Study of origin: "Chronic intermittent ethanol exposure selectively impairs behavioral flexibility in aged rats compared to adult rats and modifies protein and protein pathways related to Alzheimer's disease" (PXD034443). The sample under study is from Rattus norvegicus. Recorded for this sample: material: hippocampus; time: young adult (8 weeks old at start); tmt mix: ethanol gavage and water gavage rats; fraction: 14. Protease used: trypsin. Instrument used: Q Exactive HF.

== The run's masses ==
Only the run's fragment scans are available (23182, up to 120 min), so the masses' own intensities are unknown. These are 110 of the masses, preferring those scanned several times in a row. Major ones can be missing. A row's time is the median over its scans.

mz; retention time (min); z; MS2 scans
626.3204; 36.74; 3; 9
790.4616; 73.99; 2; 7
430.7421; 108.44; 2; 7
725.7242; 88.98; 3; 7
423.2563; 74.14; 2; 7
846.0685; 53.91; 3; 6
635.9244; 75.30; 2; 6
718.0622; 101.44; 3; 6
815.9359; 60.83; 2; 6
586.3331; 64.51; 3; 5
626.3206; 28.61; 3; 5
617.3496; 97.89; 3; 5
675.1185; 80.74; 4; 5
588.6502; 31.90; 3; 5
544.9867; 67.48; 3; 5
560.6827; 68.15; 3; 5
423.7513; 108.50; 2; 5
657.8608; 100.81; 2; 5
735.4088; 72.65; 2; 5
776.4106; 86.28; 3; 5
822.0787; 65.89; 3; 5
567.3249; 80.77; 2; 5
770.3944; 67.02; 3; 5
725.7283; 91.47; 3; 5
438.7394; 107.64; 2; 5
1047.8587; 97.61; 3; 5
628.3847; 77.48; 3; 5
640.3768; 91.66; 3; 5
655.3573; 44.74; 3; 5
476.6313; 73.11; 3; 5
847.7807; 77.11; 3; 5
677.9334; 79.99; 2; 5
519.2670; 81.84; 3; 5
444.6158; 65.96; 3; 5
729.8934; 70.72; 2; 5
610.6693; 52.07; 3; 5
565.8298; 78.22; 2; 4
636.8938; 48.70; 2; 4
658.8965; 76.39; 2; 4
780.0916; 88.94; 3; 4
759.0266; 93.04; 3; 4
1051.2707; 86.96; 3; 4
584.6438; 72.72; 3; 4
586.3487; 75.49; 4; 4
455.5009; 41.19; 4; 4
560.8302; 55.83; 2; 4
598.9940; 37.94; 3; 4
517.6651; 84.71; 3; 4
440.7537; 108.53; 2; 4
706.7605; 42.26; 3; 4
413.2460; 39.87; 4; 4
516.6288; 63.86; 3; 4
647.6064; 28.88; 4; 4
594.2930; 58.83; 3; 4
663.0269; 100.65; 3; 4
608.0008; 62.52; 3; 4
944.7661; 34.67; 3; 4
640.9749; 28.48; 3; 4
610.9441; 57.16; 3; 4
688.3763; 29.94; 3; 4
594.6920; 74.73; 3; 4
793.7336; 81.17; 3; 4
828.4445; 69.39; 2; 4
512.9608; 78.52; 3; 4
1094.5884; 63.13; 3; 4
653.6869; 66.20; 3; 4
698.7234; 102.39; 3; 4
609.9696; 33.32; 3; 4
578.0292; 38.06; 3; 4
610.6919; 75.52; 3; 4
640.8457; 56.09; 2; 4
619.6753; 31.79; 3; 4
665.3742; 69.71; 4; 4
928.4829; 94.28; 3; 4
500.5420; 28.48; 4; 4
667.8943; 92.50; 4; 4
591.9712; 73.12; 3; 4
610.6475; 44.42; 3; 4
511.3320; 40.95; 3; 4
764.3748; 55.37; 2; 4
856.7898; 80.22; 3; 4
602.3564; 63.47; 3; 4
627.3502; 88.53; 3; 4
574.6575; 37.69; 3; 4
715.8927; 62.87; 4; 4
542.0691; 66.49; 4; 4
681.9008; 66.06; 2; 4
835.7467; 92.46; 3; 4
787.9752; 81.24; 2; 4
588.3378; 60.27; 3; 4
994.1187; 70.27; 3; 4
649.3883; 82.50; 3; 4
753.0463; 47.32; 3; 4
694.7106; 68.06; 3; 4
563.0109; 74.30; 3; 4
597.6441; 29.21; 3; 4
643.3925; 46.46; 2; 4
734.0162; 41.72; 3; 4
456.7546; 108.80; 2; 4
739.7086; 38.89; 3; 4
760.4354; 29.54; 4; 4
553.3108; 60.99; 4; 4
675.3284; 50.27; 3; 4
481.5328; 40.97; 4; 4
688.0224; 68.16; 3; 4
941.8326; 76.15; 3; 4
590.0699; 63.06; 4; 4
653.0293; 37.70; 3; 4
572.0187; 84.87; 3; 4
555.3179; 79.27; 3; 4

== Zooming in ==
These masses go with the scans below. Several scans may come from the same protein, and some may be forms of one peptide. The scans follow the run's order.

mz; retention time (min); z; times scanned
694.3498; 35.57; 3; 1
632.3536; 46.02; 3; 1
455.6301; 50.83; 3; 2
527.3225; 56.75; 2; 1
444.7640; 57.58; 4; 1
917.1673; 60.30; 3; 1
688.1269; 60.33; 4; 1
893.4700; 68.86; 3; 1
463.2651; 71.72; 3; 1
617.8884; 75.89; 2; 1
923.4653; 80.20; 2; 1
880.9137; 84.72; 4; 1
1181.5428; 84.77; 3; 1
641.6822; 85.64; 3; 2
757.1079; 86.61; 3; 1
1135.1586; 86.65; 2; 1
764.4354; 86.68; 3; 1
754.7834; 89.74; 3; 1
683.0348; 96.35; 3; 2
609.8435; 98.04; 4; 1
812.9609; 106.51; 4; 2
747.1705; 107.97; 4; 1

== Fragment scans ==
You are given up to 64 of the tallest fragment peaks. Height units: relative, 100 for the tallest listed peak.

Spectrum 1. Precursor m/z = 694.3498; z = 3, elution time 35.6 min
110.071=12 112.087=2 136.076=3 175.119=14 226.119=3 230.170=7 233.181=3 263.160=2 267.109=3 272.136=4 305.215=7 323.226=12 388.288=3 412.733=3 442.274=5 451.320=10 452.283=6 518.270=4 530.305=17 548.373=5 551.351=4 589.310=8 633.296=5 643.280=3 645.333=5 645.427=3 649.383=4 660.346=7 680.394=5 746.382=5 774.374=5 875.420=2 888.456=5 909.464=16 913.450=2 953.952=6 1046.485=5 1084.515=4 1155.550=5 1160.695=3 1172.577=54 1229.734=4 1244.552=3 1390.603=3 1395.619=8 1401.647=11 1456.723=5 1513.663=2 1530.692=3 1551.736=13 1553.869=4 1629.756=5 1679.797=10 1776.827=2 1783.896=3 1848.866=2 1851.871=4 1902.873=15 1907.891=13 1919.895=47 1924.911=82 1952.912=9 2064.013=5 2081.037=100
Peptide: [TMTpro]-FVEGGDAGNREDQINR
ID confidence: secure
Peak identities: {"2081.037": "parent", "1172.577": "y10", "530.305": "y4", "909.464": "b6", "175.119": "y1", "1551.736": "b12", "1401.647": "y13", "1679.797": "b13", "305.215": "tag ion", "452.283": "b1", "1629.756": "y15", "1155.550": "y10-17", "680.394": "b3", "645.333": "y5", "774.374": "y6", "1084.515": "y9-17", "272.136": "y2-17", "551.351": "b2", "1530.692": "y14", "913.450": "y7-17", "112.087": "imm(R-17)", "1513.663": "y14-17"}

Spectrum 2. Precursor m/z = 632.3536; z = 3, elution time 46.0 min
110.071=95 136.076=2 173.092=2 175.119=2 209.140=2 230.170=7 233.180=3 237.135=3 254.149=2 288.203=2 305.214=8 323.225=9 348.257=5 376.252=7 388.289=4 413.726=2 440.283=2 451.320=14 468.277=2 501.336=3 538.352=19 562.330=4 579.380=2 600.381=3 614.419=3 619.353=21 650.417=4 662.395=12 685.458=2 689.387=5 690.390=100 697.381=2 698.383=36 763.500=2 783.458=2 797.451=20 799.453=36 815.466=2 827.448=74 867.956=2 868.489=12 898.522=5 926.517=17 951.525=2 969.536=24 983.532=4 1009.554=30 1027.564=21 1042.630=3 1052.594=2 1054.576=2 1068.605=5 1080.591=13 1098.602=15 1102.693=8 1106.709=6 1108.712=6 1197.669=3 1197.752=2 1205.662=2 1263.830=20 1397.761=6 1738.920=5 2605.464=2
Peptide: [TMTpro]-AWGAHVTAVC[Carbamidomethyl]SK[TMTpro]
ID confidence: secure
Peak identities: {"690.390": "b4", "110.071": "imm(H)", "827.448": "b5", "698.383": "y3", "799.453": "a5", "1009.554": "b7-18", "969.536": "y6", "1027.564": "b7", "619.353": "b3", "797.451": "y4", "538.352": "y2", "926.517": "b6", "1098.602": "b8", "451.320": "y1", "1080.591": "b8-18", "868.489": "y5", "662.395": "a4", "305.214": "tag ion", "376.252": "b1", "1068.605": "y7", "348.257": "a1", "898.522": "a6", "562.330": "b2", "1197.669": "b9", "237.135": "int HV", "209.140": "int HV-28", "1205.662": "y8", "951.525": "y6-18", "173.092": "int TA"}

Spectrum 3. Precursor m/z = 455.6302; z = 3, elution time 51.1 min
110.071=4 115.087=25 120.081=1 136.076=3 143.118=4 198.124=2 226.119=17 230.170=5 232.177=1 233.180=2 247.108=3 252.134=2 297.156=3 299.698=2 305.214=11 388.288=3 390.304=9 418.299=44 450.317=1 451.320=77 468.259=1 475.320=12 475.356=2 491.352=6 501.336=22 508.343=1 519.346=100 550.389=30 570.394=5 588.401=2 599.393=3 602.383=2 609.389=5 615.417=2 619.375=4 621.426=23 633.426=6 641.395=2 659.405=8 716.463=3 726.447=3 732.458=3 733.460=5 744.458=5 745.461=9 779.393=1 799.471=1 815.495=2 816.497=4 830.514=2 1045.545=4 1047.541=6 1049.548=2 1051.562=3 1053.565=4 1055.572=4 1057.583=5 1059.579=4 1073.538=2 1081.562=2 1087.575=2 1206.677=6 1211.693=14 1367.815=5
Peptide: [TMTpro]-LTPQAVK[TMTpro]
ID confidence: secure
Peak identities: {"519.346": "b2", "451.320": "y1", "418.299": "b1", "550.389": "y2", "621.426": "y3", "501.336": "b2-18", "226.119": "int PQ", "305.214": "tag ion", "390.304": "a1", "491.352": "a2", "744.458": "b4", "732.458": "y4-17", "297.156": "int PQA", "716.463": "a4", "726.447": "b4-18", "198.124": "int PQ-28", "815.495": "b5", "588.401": "a3"}

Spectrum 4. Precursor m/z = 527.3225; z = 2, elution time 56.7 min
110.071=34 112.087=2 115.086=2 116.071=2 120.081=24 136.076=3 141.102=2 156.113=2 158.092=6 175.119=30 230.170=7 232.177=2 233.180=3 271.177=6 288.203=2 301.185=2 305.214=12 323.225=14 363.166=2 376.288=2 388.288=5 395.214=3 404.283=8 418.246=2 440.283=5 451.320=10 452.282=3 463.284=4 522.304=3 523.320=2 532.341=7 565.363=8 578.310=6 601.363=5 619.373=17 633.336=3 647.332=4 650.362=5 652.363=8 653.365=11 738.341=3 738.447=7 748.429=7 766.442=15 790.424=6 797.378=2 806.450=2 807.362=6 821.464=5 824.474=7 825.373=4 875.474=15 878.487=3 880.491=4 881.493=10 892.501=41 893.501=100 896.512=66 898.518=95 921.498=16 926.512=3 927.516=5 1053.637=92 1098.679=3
Peptide: [TMTpro]-GLGSFLR
ID confidence: uncertain
Peak identities: {"1053.637": "parent", "175.119": "y1", "120.081": "imm(F)", "619.373": "b4", "766.442": "b5", "305.214": "tag ion", "532.341": "b3", "748.429": "b5-18", "738.447": "a5", "158.092": "y1-17", "271.177": "y2-17", "601.363": "b4-18", "522.304": "y4", "288.203": "y2", "112.087": "imm(R-17)", "418.246": "y3-17"}

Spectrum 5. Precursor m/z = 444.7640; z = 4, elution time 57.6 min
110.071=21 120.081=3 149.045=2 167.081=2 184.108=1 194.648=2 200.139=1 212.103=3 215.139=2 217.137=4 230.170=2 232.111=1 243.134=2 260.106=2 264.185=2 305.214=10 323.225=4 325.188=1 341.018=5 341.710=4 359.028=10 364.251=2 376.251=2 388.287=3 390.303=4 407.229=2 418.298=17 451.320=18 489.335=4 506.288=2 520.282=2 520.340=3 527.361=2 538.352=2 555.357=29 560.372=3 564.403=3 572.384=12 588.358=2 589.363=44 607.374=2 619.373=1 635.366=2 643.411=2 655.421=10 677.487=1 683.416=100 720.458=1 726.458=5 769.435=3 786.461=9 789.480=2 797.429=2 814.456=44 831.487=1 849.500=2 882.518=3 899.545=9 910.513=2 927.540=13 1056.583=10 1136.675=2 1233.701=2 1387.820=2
Peptide: no reliable match

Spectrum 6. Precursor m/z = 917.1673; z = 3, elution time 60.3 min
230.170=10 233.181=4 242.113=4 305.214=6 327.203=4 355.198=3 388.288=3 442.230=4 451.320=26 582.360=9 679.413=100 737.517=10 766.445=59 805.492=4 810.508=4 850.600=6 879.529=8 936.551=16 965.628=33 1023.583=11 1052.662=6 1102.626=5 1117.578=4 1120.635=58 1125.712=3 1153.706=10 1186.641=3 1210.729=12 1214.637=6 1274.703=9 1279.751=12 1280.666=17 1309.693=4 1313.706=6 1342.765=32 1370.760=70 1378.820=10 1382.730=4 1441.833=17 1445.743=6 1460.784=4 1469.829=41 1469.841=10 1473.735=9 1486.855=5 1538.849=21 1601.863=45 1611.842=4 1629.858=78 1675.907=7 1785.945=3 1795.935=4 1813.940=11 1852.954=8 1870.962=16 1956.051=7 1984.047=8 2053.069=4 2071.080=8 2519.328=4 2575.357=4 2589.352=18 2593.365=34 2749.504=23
Peptide: [TMTpro]-K[TMTpro]LDSTGC[Carbamidomethyl]VC[Carbamidomethyl]PSGLSPMK[TMTpro]
ID confidence: secure
Peak identities: {"679.413": "y3", "1629.858": "b9", "1370.760": "b7", "766.445": "y4", "1120.635": "y8", "1601.863": "a9", "1469.829": "b8", "965.628": "b3", "1342.765": "a7", "451.320": "y1", "2749.504": "parent", "1280.666": "y9", "1441.833": "a8", "936.551": "y6", "1870.962": "b12", "1210.729": "b6", "1813.940": "b11", "1023.583": "y7", "737.517": "b1", "1153.706": "b5", "582.360": "y2", "1984.047": "b13", "1852.954": "b12-18", "879.529": "y5", "2071.080": "b14", "1956.051": "a13", "1052.662": "b4", "305.214": "tag ion", "850.600": "b2", "1102.626": "y8-18", "2053.069": "b14-18", "442.230": "int PSGLS", "1611.842": "b9-18", "1795.935": "b11-18", "242.113": "int PSG", "1785.945": "a11", "1125.712": "a5", "355.198": "int PSGL"}

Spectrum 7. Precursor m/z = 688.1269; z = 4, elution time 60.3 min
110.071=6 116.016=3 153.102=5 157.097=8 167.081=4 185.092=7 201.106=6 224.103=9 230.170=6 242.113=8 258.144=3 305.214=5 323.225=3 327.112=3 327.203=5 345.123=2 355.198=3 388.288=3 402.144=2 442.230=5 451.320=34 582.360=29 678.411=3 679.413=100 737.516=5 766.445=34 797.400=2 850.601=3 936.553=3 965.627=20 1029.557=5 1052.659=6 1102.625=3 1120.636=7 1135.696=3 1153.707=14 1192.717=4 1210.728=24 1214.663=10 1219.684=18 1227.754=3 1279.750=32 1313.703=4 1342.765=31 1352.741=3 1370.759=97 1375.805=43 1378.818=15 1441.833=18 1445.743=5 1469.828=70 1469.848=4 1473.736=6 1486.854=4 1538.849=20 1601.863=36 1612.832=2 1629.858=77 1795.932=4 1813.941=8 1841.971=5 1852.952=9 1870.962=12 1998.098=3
The same neutral mass as scan 6, at another charge and at about the same time. Recurring here: that scan's b11, b12, y1, y2, y3, y4, y6 and y8.
Peptide: [TMTpro]-K[TMTpro]LDSTGC[Carbamidomethyl]VC[Carbamidomethyl]PSGLSPMK[TMTpro]
ID confidence: secure
Peak identities: {"679.413": "y3", "1370.759": "b7", "1629.858": "b9", "1469.828": "b8", "1601.863": "a9", "451.320": "y1", "766.445": "y4", "1342.765": "a7", "582.360": "y2", "1210.728": "b6", "965.627": "b3", "1441.833": "a8", "1153.707": "b5", "1870.962": "b12", "1852.952": "b12-18", "224.103": "int PSG-18", "242.113": "int PSG", "157.097": "int PS-28", "1813.941": "b11", "1120.636": "y8", "185.092": "int PS", "1052.659": "b4", "442.230": "int PSGLS", "305.214": "tag ion", "737.516": "b1", "1795.932": "b11-18", "1192.717": "b6-18", "167.081": "int PS-18", "1135.696": "b5-18", "936.553": "y6", "1352.741": "b7-18", "1102.625": "y8-18", "258.144": "int SGL", "850.601": "b2", "355.198": "int PSGL", "327.112": "int C[Carbamidomethyl]PS-18", "345.123": "int C[Carbamidomethyl]PS", "1612.832": "b9-17", "402.144": "int C[Carbamidomethyl]PSG"}

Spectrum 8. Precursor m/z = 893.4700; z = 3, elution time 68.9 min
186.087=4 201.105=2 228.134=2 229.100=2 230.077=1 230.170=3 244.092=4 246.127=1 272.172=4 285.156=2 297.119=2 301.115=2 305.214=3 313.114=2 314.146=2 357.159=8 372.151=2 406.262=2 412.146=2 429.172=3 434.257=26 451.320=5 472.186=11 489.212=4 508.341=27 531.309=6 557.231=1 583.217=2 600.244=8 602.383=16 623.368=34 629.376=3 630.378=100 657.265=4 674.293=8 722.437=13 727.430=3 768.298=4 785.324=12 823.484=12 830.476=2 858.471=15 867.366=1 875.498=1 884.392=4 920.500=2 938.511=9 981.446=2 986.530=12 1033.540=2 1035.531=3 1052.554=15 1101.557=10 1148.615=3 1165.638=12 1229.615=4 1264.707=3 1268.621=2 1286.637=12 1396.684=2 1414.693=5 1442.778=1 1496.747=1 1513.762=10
Peptide: [TMTpro]-EPVPMQDQGQVLNDTVDGK[TMTpro]
ID confidence: secure
Peak identities: {"630.378": "b3", "623.368": "y3", "508.341": "y2", "434.257": "b1", "602.383": "a3", "858.471": "b5", "1052.554": "y7", "722.437": "y4", "1286.637": "b9", "986.530": "b6", "1165.638": "y8", "823.484": "y5", "472.186": "int PMQD", "1101.557": "b7", "1513.762": "b11", "938.511": "y6", "357.159": "int PMQ", "600.244": "int PMQDQ", "531.309": "b2", "451.320": "y1", "1414.693": "b10", "1229.615": "b8", "657.265": "int PMQDQG", "244.092": "int QD", "186.087": "int QG", "1264.707": "y9", "1035.531": "y7-17", "429.172": "int QDQG", "305.214": "tag ion", "727.430": "b4", "1148.615": "y8-17", "830.476": "a5", "920.500": "y6-18", "229.100": "int PM", "1268.621": "b9-18", "285.156": "int GQV", "228.134": "int QV", "314.146": "int QGQ", "406.262": "a1", "301.115": "int DQG", "201.105": "int PM-28", "372.151": "int QDQ", "1396.684": "b10-18", "230.077": "int ND", "1496.747": "b11-17"}

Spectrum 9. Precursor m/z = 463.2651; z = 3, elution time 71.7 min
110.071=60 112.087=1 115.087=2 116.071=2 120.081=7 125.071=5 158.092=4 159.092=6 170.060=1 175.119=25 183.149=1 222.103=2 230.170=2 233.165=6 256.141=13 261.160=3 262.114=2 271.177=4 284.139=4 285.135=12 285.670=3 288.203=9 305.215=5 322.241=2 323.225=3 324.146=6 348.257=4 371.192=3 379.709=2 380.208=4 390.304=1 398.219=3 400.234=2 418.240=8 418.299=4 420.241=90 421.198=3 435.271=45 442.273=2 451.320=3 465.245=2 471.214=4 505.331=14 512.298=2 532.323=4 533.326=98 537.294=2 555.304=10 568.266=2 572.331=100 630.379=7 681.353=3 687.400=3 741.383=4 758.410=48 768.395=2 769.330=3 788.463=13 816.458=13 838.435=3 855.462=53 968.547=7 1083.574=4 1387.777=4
Peptide: [TMTpro]-DLPWHFLR
ID confidence: secure
Peak identities: {"572.331": "y4", "533.326": "b2", "420.241": "b1", "110.071": "imm(H)", "855.462": "y6", "758.410": "y5", "435.271": "y3", "175.119": "y1", "505.331": "a2", "816.458": "b4", "788.463": "a4", "285.135": "int HF", "555.304": "y4-17", "288.203": "y2", "418.240": "y3-17", "968.547": "y7", "630.379": "b3", "120.081": "imm(F)", "159.092": "imm(W)", "233.165": "int FL-28", "324.146": "int WH", "305.215": "tag ion", "284.139": "int PW", "1387.777": "parent", "158.092": "y1-17", "471.214": "int WHF", "271.177": "y2-17", "741.383": "y5-17", "421.198": "int PWH", "261.160": "int FL", "371.192": "y5-17^2", "838.435": "y6-17", "398.219": "int HFL", "681.353": "int PWHFL", "379.709": "y5^2", "568.266": "int PWHF", "112.087": "imm(R-17)"}

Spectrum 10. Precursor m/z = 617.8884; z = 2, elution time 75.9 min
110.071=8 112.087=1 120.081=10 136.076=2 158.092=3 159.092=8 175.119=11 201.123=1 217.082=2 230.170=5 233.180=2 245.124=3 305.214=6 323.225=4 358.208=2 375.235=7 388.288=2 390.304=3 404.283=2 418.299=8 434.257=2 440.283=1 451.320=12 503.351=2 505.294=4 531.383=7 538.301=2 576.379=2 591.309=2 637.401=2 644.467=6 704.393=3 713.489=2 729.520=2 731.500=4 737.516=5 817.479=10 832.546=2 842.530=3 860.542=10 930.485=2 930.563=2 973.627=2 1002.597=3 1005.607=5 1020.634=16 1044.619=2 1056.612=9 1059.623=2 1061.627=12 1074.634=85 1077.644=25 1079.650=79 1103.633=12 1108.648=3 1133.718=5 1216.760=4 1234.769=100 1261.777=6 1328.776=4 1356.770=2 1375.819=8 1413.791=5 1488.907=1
Peptide: [TMTpro]-ILLSELSR
ID confidence: favoured
Competing matches: [TMTpro]-LLISELSR - outside chance; [TMTpro]-LLLSEISR - outside chance
The I/L forms fit the peaks equally well.
Peak identities, assuming the first: {"1234.769": "parent", "175.119": "y1", "817.479": "y7", "860.542": "b5", "418.299": "b1", "375.235": "y3", "531.383": "b2", "305.214": "tag ion", "644.467": "b3", "731.500": "b4", "245.124": "y2-17", "390.304": "a1", "704.393": "y6", "158.092": "y1-17", "842.530": "b5-18", "973.627": "b6", "713.489": "b4-18", "591.309": "y5", "358.208": "y3-17", "832.546": "a5", "112.087": "imm(R-17)"}

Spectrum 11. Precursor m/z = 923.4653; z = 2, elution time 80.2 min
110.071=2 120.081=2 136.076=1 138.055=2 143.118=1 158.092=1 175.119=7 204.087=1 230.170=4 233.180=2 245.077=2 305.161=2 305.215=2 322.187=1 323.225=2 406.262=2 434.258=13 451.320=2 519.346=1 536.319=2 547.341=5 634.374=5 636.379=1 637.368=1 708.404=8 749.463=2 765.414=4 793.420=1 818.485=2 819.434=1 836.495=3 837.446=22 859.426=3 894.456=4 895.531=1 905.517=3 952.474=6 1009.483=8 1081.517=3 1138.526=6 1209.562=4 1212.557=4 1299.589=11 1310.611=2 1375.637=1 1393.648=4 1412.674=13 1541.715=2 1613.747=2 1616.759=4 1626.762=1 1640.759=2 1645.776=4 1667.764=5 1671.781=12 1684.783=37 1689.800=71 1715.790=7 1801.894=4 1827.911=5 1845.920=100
Peptide: [TMTpro]-EISMEDEATTLFR
ID confidence: secure
Peak identities: {"1845.920": "parent", "837.446": "y7", "1412.674": "y12", "434.258": "b1", "1299.589": "y11", "708.404": "y6", "1009.483": "b6", "175.119": "y1", "952.474": "y8", "1138.526": "b7", "547.341": "b2", "634.374": "b3", "894.456": "b5", "1393.648": "b10-18", "1209.562": "b8", "1212.557": "y10", "765.414": "b4", "1081.517": "y9", "305.215": "tag ion", "305.161": "y2-17", "120.081": "imm(F)", "406.262": "a1", "1310.611": "b9", "536.319": "y4", "519.346": "a2", "637.368": "y5", "819.434": "y7-18", "322.187": "y2", "158.092": "y1-17"}

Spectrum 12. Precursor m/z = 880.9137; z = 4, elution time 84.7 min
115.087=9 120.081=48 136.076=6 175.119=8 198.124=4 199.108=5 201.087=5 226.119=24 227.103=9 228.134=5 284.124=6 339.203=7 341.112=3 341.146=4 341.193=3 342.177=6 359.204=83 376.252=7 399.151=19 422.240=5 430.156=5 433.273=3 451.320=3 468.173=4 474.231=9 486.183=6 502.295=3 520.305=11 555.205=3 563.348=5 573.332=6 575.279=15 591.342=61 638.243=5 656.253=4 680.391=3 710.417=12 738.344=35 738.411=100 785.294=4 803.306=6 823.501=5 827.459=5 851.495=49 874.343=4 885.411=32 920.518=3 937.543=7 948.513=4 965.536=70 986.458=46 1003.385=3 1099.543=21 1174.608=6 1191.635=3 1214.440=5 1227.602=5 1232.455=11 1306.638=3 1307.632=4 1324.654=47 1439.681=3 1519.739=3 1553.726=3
Peptide: [TMTpro]-AGSAFLNPEGDSSTEAENDPQLTFYTDPSR
ID confidence: secure
Peak identities: {"738.411": "b5", "359.204": "y3", "965.536": "b7", "591.342": "b4", "851.495": "b6", "120.081": "imm(F)", "1324.654": "y11", "986.458": "y8", "738.344": "y6", "885.411": "y7", "226.119": "int PQ", "1099.543": "y9", "399.151": "int PEGD", "575.279": "y5", "710.417": "a5", "520.305": "b3", "227.103": "int PE", "474.231": "y4", "175.119": "y1", "937.543": "a7", "339.203": "int PQL", "376.252": "b1", "1174.608": "b9-17", "342.177": "y3-17", "486.183": "int PEGDS", "136.076": "imm(Y)", "573.332": "b4-18", "284.124": "int PEG", "563.348": "a4", "228.134": "int LN", "199.108": "int PE-28", "823.501": "a6", "1227.602": "y10", "430.156": "int AEND", "201.087": "int EA", "1307.632": "y11-17", "198.124": "int PQ-28", "341.146": "int NPE", "948.513": "b7-17", "1306.638": "y11-18", "1519.739": "b13-18", "341.193": "y3-18", "1439.681": "y12", "1191.635": "b9", "502.295": "b3-18", "1553.726": "y13", "433.273": "b2"}

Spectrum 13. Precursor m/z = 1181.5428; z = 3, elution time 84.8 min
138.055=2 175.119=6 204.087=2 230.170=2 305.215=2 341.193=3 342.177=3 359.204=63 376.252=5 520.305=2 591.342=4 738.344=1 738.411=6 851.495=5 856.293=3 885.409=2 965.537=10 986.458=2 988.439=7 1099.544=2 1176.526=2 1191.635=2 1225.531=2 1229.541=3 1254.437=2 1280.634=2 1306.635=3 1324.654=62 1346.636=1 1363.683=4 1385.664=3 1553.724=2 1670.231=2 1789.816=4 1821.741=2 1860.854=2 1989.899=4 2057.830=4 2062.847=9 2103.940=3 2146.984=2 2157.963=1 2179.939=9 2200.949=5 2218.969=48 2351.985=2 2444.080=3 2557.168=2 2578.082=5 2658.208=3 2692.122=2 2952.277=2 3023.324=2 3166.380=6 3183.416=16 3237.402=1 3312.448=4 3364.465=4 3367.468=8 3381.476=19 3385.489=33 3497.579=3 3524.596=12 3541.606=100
Relative to scan 12, this peptide measures about 21.98 Da heavier. Recurring here: scan 12's y1, y3, y6, y7, y8, y9, y11 and y13.
Peptide: [TMTpro]-AGSAFLNPEGDSSTEAENDPQLTFYTDPSR with a sodium ion in place of a proton (+21.982 Da) (unlocalised)
ID confidence: probable
Peak identities: {"359.204": "y3", "1324.654": "y11", "2218.969": "b19", "965.537": "b7", "175.119": "y1", "738.411": "b5", "2200.949": "b19-18", "851.495": "b6", "2578.082": "y23", "376.252": "b1", "1789.816": "b15", "1989.899": "b17", "591.342": "b4", "2103.940": "b18", "342.177": "y3-17", "2444.080": "b21", "1385.664": "b11", "1306.635": "y11-18", "341.193": "y3-18", "2658.208": "b23", "520.305": "b3", "1860.854": "b16", "2952.277": "y26", "986.458": "y8", "885.409": "y7", "2557.168": "b22", "2692.122": "y24", "2351.985": "y21", "1191.635": "b9", "3023.324": "y27", "1553.724": "y13", "1099.544": "y9", "305.215": "tag ion", "2157.963": "y19", "738.344": "y6"}

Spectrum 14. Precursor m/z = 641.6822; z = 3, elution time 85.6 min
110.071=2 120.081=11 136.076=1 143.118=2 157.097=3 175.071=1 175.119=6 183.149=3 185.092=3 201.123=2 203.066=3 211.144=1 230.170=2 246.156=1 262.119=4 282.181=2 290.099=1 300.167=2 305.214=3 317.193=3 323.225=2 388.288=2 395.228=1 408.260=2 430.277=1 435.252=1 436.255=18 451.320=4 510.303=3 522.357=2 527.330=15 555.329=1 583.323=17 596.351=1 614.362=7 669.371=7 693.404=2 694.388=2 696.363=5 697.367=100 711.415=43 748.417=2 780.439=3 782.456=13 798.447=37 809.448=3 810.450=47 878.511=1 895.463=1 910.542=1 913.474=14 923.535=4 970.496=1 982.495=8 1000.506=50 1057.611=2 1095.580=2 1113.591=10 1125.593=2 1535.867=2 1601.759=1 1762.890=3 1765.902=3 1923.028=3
Peptide: [TMTpro]-MFNIISDSPSPIAAR
ID confidence: secure
Peak identities: {"697.367": "b3", "1000.506": "y10", "810.450": "b4", "711.415": "y7", "798.447": "y8", "436.255": "b1", "583.323": "b2", "527.330": "y5", "913.474": "y9", "782.456": "a4", "120.081": "imm(F)", "1113.591": "y11", "982.495": "y10-18", "669.371": "a3", "614.362": "y6", "175.119": "y1", "923.535": "b5", "262.119": "int FN", "203.066": "int SD", "185.092": "int SP", "510.303": "y5-17", "157.097": "int SP-28", "780.439": "y8-18", "305.214": "tag ion", "1923.028": "parent", "317.193": "y3", "183.149": "int PI-28", "1095.580": "y11-18", "282.181": "int PIA", "201.123": "int IS", "408.260": "a1", "694.388": "y7-17", "1125.593": "b7", "693.404": "y7-18", "300.167": "y3-17", "290.099": "int SDS", "175.071": "int SD-28", "895.463": "y9-18", "211.144": "int PI", "246.156": "y2", "430.277": "y4", "395.228": "int PSPI", "555.329": "a2", "596.351": "y6-18"}

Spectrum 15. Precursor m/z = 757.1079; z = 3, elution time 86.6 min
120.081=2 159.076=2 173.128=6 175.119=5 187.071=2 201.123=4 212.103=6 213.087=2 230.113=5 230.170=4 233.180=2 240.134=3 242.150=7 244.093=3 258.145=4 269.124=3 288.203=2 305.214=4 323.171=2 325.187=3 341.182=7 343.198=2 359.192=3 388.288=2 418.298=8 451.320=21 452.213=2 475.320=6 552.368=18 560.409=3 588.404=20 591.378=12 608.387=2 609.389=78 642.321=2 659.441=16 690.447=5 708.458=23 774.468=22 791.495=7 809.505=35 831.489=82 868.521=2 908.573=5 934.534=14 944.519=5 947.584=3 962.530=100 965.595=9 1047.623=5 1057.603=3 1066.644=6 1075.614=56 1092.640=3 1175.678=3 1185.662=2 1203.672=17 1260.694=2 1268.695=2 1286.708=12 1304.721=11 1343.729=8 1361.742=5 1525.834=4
Peptide: [TMTpro]-LGIADGMLQTGVTVGTK[TMTpro]
ID confidence: secure
Peak identities: {"962.530": "b7", "831.489": "b6", "609.389": "y3", "1075.614": "b8", "809.505": "y5", "708.458": "y4", "774.468": "b5", "451.320": "y1", "588.404": "b3", "552.368": "y2", "1203.672": "b9", "659.441": "b4", "934.534": "a7", "1286.708": "b10-18", "591.378": "y3-18", "1304.721": "b10", "965.595": "y7", "1343.729": "b11-18", "418.298": "b1", "242.150": "int LQ", "791.495": "y5-18", "475.320": "b2", "1066.644": "y8", "212.103": "int QT-18", "173.128": "int VT-28", "1047.623": "a8", "944.519": "b7-18", "1361.742": "b11", "690.447": "y4-18", "908.573": "y6", "230.113": "int QT", "258.145": "int TGV", "201.123": "int VT", "305.214": "tag ion", "1175.678": "a9", "244.093": "int ADG", "240.134": "int TGV-18", "325.187": "int LQT-18", "1057.603": "b8-18", "560.409": "a3", "947.584": "y7-18", "359.192": "int TGVT", "159.076": "int TG", "1185.662": "b9-18", "187.071": "int AD", "343.198": "int LQT"}

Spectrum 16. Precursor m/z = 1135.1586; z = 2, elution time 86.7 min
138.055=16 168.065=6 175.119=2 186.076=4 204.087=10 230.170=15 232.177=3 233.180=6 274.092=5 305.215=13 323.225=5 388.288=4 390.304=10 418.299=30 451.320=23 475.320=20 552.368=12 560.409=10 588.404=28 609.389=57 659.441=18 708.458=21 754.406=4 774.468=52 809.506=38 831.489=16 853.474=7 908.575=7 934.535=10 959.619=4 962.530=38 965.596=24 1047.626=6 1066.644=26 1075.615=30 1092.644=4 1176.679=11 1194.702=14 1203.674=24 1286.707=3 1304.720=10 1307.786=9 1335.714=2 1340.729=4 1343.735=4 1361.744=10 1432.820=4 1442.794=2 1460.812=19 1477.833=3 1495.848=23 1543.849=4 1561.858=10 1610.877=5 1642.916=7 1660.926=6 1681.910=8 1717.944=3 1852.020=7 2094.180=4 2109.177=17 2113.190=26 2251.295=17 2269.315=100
Same neutral mass as scan 15, at another charge and at about the same time. The peaks in common include scan 15's y1, y2, y3, y4, y5, y6, y7 and y8.
Peptide: [TMTpro]-LGIADGMLQTGVTVGTK[TMTpro]
ID confidence: secure
Peak identities: {"2269.315": "parent", "609.389": "y3", "774.468": "b5", "809.506": "y5", "962.530": "b7", "1075.615": "b8", "418.299": "b1", "588.404": "b3", "1066.644": "y8", "1203.674": "b9", "965.596": "y7", "451.320": "y1", "1495.848": "y12", "708.458": "y4", "475.320": "b2", "1460.812": "b12", "659.441": "b4", "831.489": "b6", "1194.702": "y9", "305.215": "tag ion", "552.368": "y2", "560.409": "a3", "1304.720": "b10", "1361.744": "b11", "1561.858": "b13", "934.535": "a7", "390.304": "a1", "1307.786": "y10", "1681.910": "y14", "1852.020": "y16", "908.575": "y6", "1642.916": "b14-18", "1660.926": "b14", "1047.626": "a8", "1610.877": "y13", "1543.849": "b13-18", "1343.735": "b11-18", "1432.820": "a12", "1286.707": "b10-18", "1477.833": "y12-18", "1717.944": "b15", "1442.794": "b12-18"}

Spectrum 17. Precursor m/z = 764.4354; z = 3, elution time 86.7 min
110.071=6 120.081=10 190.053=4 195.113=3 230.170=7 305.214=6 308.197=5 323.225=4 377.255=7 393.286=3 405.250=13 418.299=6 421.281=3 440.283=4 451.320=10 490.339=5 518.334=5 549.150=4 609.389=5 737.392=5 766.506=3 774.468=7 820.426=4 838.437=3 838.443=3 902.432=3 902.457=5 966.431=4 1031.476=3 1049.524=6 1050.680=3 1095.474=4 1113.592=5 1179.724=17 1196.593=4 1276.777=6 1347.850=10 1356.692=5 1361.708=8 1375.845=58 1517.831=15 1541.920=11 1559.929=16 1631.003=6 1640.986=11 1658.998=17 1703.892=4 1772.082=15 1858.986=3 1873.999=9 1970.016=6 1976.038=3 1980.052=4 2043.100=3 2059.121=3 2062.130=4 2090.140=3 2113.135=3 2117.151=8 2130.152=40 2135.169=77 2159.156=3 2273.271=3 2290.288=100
Peptide: no peptide assigned

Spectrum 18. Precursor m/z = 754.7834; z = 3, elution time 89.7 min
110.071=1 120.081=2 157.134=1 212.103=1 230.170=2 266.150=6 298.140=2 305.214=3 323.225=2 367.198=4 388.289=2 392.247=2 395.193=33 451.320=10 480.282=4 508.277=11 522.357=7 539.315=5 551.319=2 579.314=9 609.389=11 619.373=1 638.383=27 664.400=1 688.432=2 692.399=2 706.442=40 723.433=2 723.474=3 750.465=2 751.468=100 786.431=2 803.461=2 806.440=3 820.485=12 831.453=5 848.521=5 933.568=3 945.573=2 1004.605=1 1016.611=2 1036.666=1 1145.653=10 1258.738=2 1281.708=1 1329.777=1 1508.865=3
Peptide: [TMTpro]-SFVIPPAELAINPSAK[TMTpro]
ID confidence: secure
Peak identities: {"751.468": "b4", "706.442": "y4", "395.193": "int PPAE", "638.383": "b3", "820.485": "y5", "508.277": "int PPAEL", "609.389": "y3", "1145.653": "b8", "451.320": "y1", "579.314": "int PPAELA", "522.357": "y2", "266.150": "int PPA", "848.521": "b5", "539.315": "b2", "723.474": "a4", "933.568": "y6", "305.214": "tag ion", "1016.611": "b7", "688.432": "y4-18", "120.081": "imm(F)", "803.461": "y5-17", "298.140": "int PAE", "392.247": "b1", "945.573": "b6", "1258.738": "b9", "1004.605": "y7", "212.103": "int NP", "1329.777": "b10"}

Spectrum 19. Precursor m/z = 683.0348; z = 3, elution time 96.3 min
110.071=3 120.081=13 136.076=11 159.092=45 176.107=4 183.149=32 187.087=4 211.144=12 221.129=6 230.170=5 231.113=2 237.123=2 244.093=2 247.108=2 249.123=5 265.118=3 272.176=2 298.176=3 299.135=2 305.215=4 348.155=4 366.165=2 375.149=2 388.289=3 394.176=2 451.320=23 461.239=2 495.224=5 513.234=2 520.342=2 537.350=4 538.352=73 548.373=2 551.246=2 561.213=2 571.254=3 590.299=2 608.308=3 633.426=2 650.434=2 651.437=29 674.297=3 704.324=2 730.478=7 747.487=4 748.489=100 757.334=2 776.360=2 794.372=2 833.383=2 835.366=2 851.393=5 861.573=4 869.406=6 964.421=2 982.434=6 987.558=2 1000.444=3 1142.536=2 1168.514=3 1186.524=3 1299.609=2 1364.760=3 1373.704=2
Peptide: FTYTLGEGMWLPLSK[TMTpro]
ID confidence: secure
Peak identities: {"748.489": "y4", "538.352": "y2", "159.092": "imm(W)", "183.149": "int LP-28", "651.437": "y3", "451.320": "y1", "120.081": "imm(F)", "211.144": "int LP", "136.076": "imm(Y)", "730.478": "y4-18", "869.406": "b8", "982.434": "b9-18", "221.129": "a2", "495.224": "b4-18", "851.393": "b8-18", "249.123": "b2", "861.573": "y5", "348.155": "int TYT-18", "305.215": "tag ion", "298.176": "int PLS", "1000.444": "b9", "608.308": "b5-18", "265.118": "int TY", "1364.760": "y9", "1168.514": "b10-18", "1186.524": "b10", "794.372": "b7-18", "244.093": "int GEG", "513.234": "b4", "375.149": "int GMW", "231.113": "b2-18", "237.123": "int TY-28", "394.176": "b3-18", "633.426": "y3-18", "247.108": "int TY-18", "1299.609": "b11", "520.342": "y2-18", "366.165": "int TYT"}

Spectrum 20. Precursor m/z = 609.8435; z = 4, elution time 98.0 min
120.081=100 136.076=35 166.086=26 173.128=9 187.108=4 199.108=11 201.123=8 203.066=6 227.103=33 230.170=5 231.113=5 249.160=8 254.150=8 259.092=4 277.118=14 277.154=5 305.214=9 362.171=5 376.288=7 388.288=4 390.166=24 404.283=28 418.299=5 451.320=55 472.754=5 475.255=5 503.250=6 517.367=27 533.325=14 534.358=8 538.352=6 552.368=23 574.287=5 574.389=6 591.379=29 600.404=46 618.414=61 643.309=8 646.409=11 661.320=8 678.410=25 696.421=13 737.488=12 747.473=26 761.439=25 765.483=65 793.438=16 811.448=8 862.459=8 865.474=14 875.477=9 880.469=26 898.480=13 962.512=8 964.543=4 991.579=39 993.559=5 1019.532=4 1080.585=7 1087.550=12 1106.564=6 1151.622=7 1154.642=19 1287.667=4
Peptide: [TMTpro]-VLTFPEYIASLSDSGTK[TMTpro]
ID confidence: secure
Peak identities: {"120.081": "imm(F)", "765.483": "b4", "618.414": "b3", "451.320": "y1", "600.404": "b3-18", "991.579": "b6", "136.076": "imm(Y)", "227.103": "int PE", "591.379": "y3-18", "404.283": "b1", "517.367": "b2", "747.473": "b4-18", "880.469": "y6-18", "678.410": "y4-18", "390.166": "int PEY", "552.368": "y2", "1154.642": "b7", "793.438": "y5-18", "696.421": "y4", "898.480": "y6", "737.488": "a4", "199.108": "int PE-28", "173.128": "int SL-28", "305.214": "tag ion", "201.123": "int SL", "661.320": "int PEYIAS", "811.448": "y5", "534.358": "y2-18", "249.160": "int YI-28", "1080.585": "y8-18", "1151.622": "y9-18", "376.288": "a1", "503.250": "int PEYI", "203.066": "int SD", "574.287": "int PEYIA", "277.154": "int YI", "993.559": "y7-18"}

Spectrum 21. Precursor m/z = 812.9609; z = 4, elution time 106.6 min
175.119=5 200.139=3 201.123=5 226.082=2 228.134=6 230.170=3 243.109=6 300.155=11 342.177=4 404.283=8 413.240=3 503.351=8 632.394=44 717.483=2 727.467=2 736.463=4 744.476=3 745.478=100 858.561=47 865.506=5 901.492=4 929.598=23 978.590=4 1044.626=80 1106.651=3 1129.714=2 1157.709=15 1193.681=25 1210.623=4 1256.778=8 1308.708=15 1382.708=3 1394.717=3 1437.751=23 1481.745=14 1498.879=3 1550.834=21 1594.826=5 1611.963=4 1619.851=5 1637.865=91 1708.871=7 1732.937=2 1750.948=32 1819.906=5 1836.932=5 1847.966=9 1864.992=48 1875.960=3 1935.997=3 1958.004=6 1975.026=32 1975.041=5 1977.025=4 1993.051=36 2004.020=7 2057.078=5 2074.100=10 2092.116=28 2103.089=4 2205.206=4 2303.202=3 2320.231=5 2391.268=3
Peptide: [TMTpro]-VVELLADIVQNISLEDSQIEK[TMTpro]ER
ID confidence: secure
Peak identities: {"745.478": "b4", "1637.865": "y11", "1044.626": "b7", "1864.992": "y13", "858.561": "b5", "632.394": "b3", "1993.051": "y14", "1750.948": "y12", "2092.116": "y15", "1193.681": "y7", "929.598": "b6", "1437.751": "y9", "1550.834": "y10", "1308.708": "y8", "1157.709": "b8", "300.155": "int LAD", "2074.100": "y15-18", "1847.966": "y13-17", "1256.778": "b9", "503.351": "b2", "404.283": "b1", "228.134": "int VQ", "243.109": "int QN", "2320.231": "y17", "1619.851": "y11-18", "175.119": "y1", "1975.041": "y14-18", "865.506": "y4", "201.123": "int IS", "342.177": "int VQN", "736.463": "y3", "1611.963": "b12", "978.590": "y5", "2205.206": "y16", "413.240": "int LLAD", "2391.268": "y18", "1498.879": "b11", "200.139": "int VQ-28", "2303.202": "y17-17", "1106.651": "y6", "1129.714": "a8", "727.467": "b4-18", "717.483": "a4", "1732.937": "y12-18"}

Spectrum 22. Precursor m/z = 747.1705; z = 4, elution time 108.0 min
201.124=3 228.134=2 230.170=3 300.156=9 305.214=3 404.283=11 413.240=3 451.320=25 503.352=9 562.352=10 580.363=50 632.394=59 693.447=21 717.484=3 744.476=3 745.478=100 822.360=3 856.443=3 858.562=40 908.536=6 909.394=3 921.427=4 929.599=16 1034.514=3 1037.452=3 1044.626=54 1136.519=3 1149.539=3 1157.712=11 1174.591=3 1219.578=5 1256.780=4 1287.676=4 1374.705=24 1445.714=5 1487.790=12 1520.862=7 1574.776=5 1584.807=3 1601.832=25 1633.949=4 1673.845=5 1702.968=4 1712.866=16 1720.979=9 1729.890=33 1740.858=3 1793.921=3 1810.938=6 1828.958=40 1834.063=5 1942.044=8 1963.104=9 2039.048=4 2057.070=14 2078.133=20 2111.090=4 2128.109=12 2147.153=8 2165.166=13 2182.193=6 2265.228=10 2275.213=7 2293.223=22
Against scan 21, the neutral mass is about 263.16 Da lighter. Recurring here: that scan's b2, b3, b4, b5, b6, b7, b8 and b9. Moved by the same mass: that scan's y9 to 1174.591 (y7 here), y10 to 1287.676 (y8 here), y11 to 1374.705 (y9 here), y12 to 1487.790 (y10 here), y13 to 1601.832 (y11 here).
Peptide: [TMTpro]-VVELLADIVQNISLEDSQIEK[TMTpro] and a sodium ion in place of a proton (+21.982 Da), position not fixed by the fragments
ID confidence: probable
Peak identities: {"745.478": "b4", "632.394": "b3", "1044.626": "b7", "580.363": "y2", "858.562": "b5", "1828.958": "y13", "1729.890": "y12", "451.320": "y1", "1601.832": "y11", "1374.705": "y9", "2293.223": "b18", "693.447": "y3", "2078.133": "b16", "929.599": "b6", "1712.866": "y12-17", "2057.070": "y15", "2165.166": "b17", "2128.109": "y16", "1487.790": "y10", "404.283": "b1", "1157.712": "b8", "2265.228": "a18", "562.352": "y2-18", "300.156": "int LAD", "503.352": "b2", "1963.104": "b15", "2147.153": "b17-18", "1942.044": "y14", "2275.213": "b18-18", "908.536": "y5", "1810.938": "y13-18", "2039.048": "y15-18", "2111.090": "y16-17", "1287.676": "y8", "1256.780": "b9", "717.484": "a4", "305.214": "tag ion", "201.124": "int IS", "413.240": "int LLAD", "1174.591": "y7", "856.443": "y12-18^2", "1584.807": "y11-17", "228.134": "int VQ"}

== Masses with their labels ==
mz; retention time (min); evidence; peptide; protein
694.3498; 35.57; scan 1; [TMTpro]-FVEGGDAGNREDQINR; Rpl7
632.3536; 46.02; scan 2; [TMTpro]-AWGAHVTAVC[Carbamidomethyl]SK[TMTpro]; Rtn4ip1
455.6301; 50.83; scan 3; [TMTpro]-LTPQAVK[TMTpro]; Eif2s1
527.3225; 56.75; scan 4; [TMTpro]-GLGSFLR (only a guess); Urgcp, if the peptide is right
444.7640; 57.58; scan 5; unlabelled; -
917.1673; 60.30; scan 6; [TMTpro]-K[TMTpro]LDSTGC[Carbamidomethyl]VC[Carbamidomethyl]PSGLSPMK[TMTpro]; Astn1
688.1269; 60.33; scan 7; [TMTpro]-K[TMTpro]LDSTGC[Carbamidomethyl]VC[Carbamidomethyl]PSGLSPMK[TMTpro]; Astn1
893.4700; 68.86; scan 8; [TMTpro]-EPVPMQDQGQVLNDTVDGK[TMTpro]; Rasa1
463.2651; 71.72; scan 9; [TMTpro]-DLPWHFLR; Urgcp
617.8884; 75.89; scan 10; [TMTpro]-ILLSELSR (I or L uncertain); Eif2s1 (or a close relative)
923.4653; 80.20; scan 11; [TMTpro]-EISMEDEATTLFR; Rasa1
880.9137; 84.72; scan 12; [TMTpro]-AGSAFLNPEGDSSTEAENDPQLTFYTDPSR; Astn1
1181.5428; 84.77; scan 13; [TMTpro]-AGSAFLNPEGDSSTEAENDPQLTFYTDPSR and a sodium ion in place of a proton (+21.982 Da), position not fixed by the fragments; Astn1
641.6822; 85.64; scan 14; [TMTpro]-MFNIISDSPSPIAAR; Rasa1
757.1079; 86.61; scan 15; [TMTpro]-LGIADGMLQTGVTVGTK[TMTpro]; Rtn4ip1
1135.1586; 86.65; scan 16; [TMTpro]-LGIADGMLQTGVTVGTK[TMTpro]; Rtn4ip1
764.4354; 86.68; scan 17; unlabelled; -
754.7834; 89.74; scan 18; [TMTpro]-SFVIPPAELAINPSAK[TMTpro]; Astn1
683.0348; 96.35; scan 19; FTYTLGEGMWLPLSK[TMTpro]; Astn1
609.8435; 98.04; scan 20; [TMTpro]-VLTFPEYIASLSDSGTK[TMTpro]; Astn1
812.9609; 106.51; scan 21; [TMTpro]-VVELLADIVQNISLEDSQIEK[TMTpro]ER; Uqcrc1
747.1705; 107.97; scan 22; [TMTpro]-VVELLADIVQNISLEDSQIEK[TMTpro] with a sodium ion in place of a proton (+21.982 Da) (unlocalised); Uqcrc1

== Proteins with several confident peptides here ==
- Scans 2, 15 and 16: 2 peptides of Reticulon 4 interacting protein 1 (Rtn4ip1, A0ABK0LH61). These scans cover residues 227-238 and 311-327 of its 410 residues.
- Scans 3 and 10: 2 peptides of Eukaryotic translation initiation factor 2 subunit 1 (Eif2s1, P68101). These scans cover residues 46-53 and 184-190 of its 315 residues. 1 of the peptides could also come from a close relative.
- Scans 6, 7, 12, 13, 18, 19 and 20: 5 peptides of RCG46046 (Astn1, A6ID38). These scans cover residues 338-367, 542-572, 630-646 and 915-931 of its 1302 residues.
- Scans 8, 11 and 14: 3 peptides of Ras GTPase-activating protein 1 (Rasa1, P50904). These scans cover residues 430-448, 768-780 and 905-919 of its 1038 residues.
- Scans 21 and 22: 2 peptides of Cytochrome b-c1 complex subunit 1, mitochondrial (Uqcrc1, Q68FY0). These scans cover residues 143-165 of its 480 residues.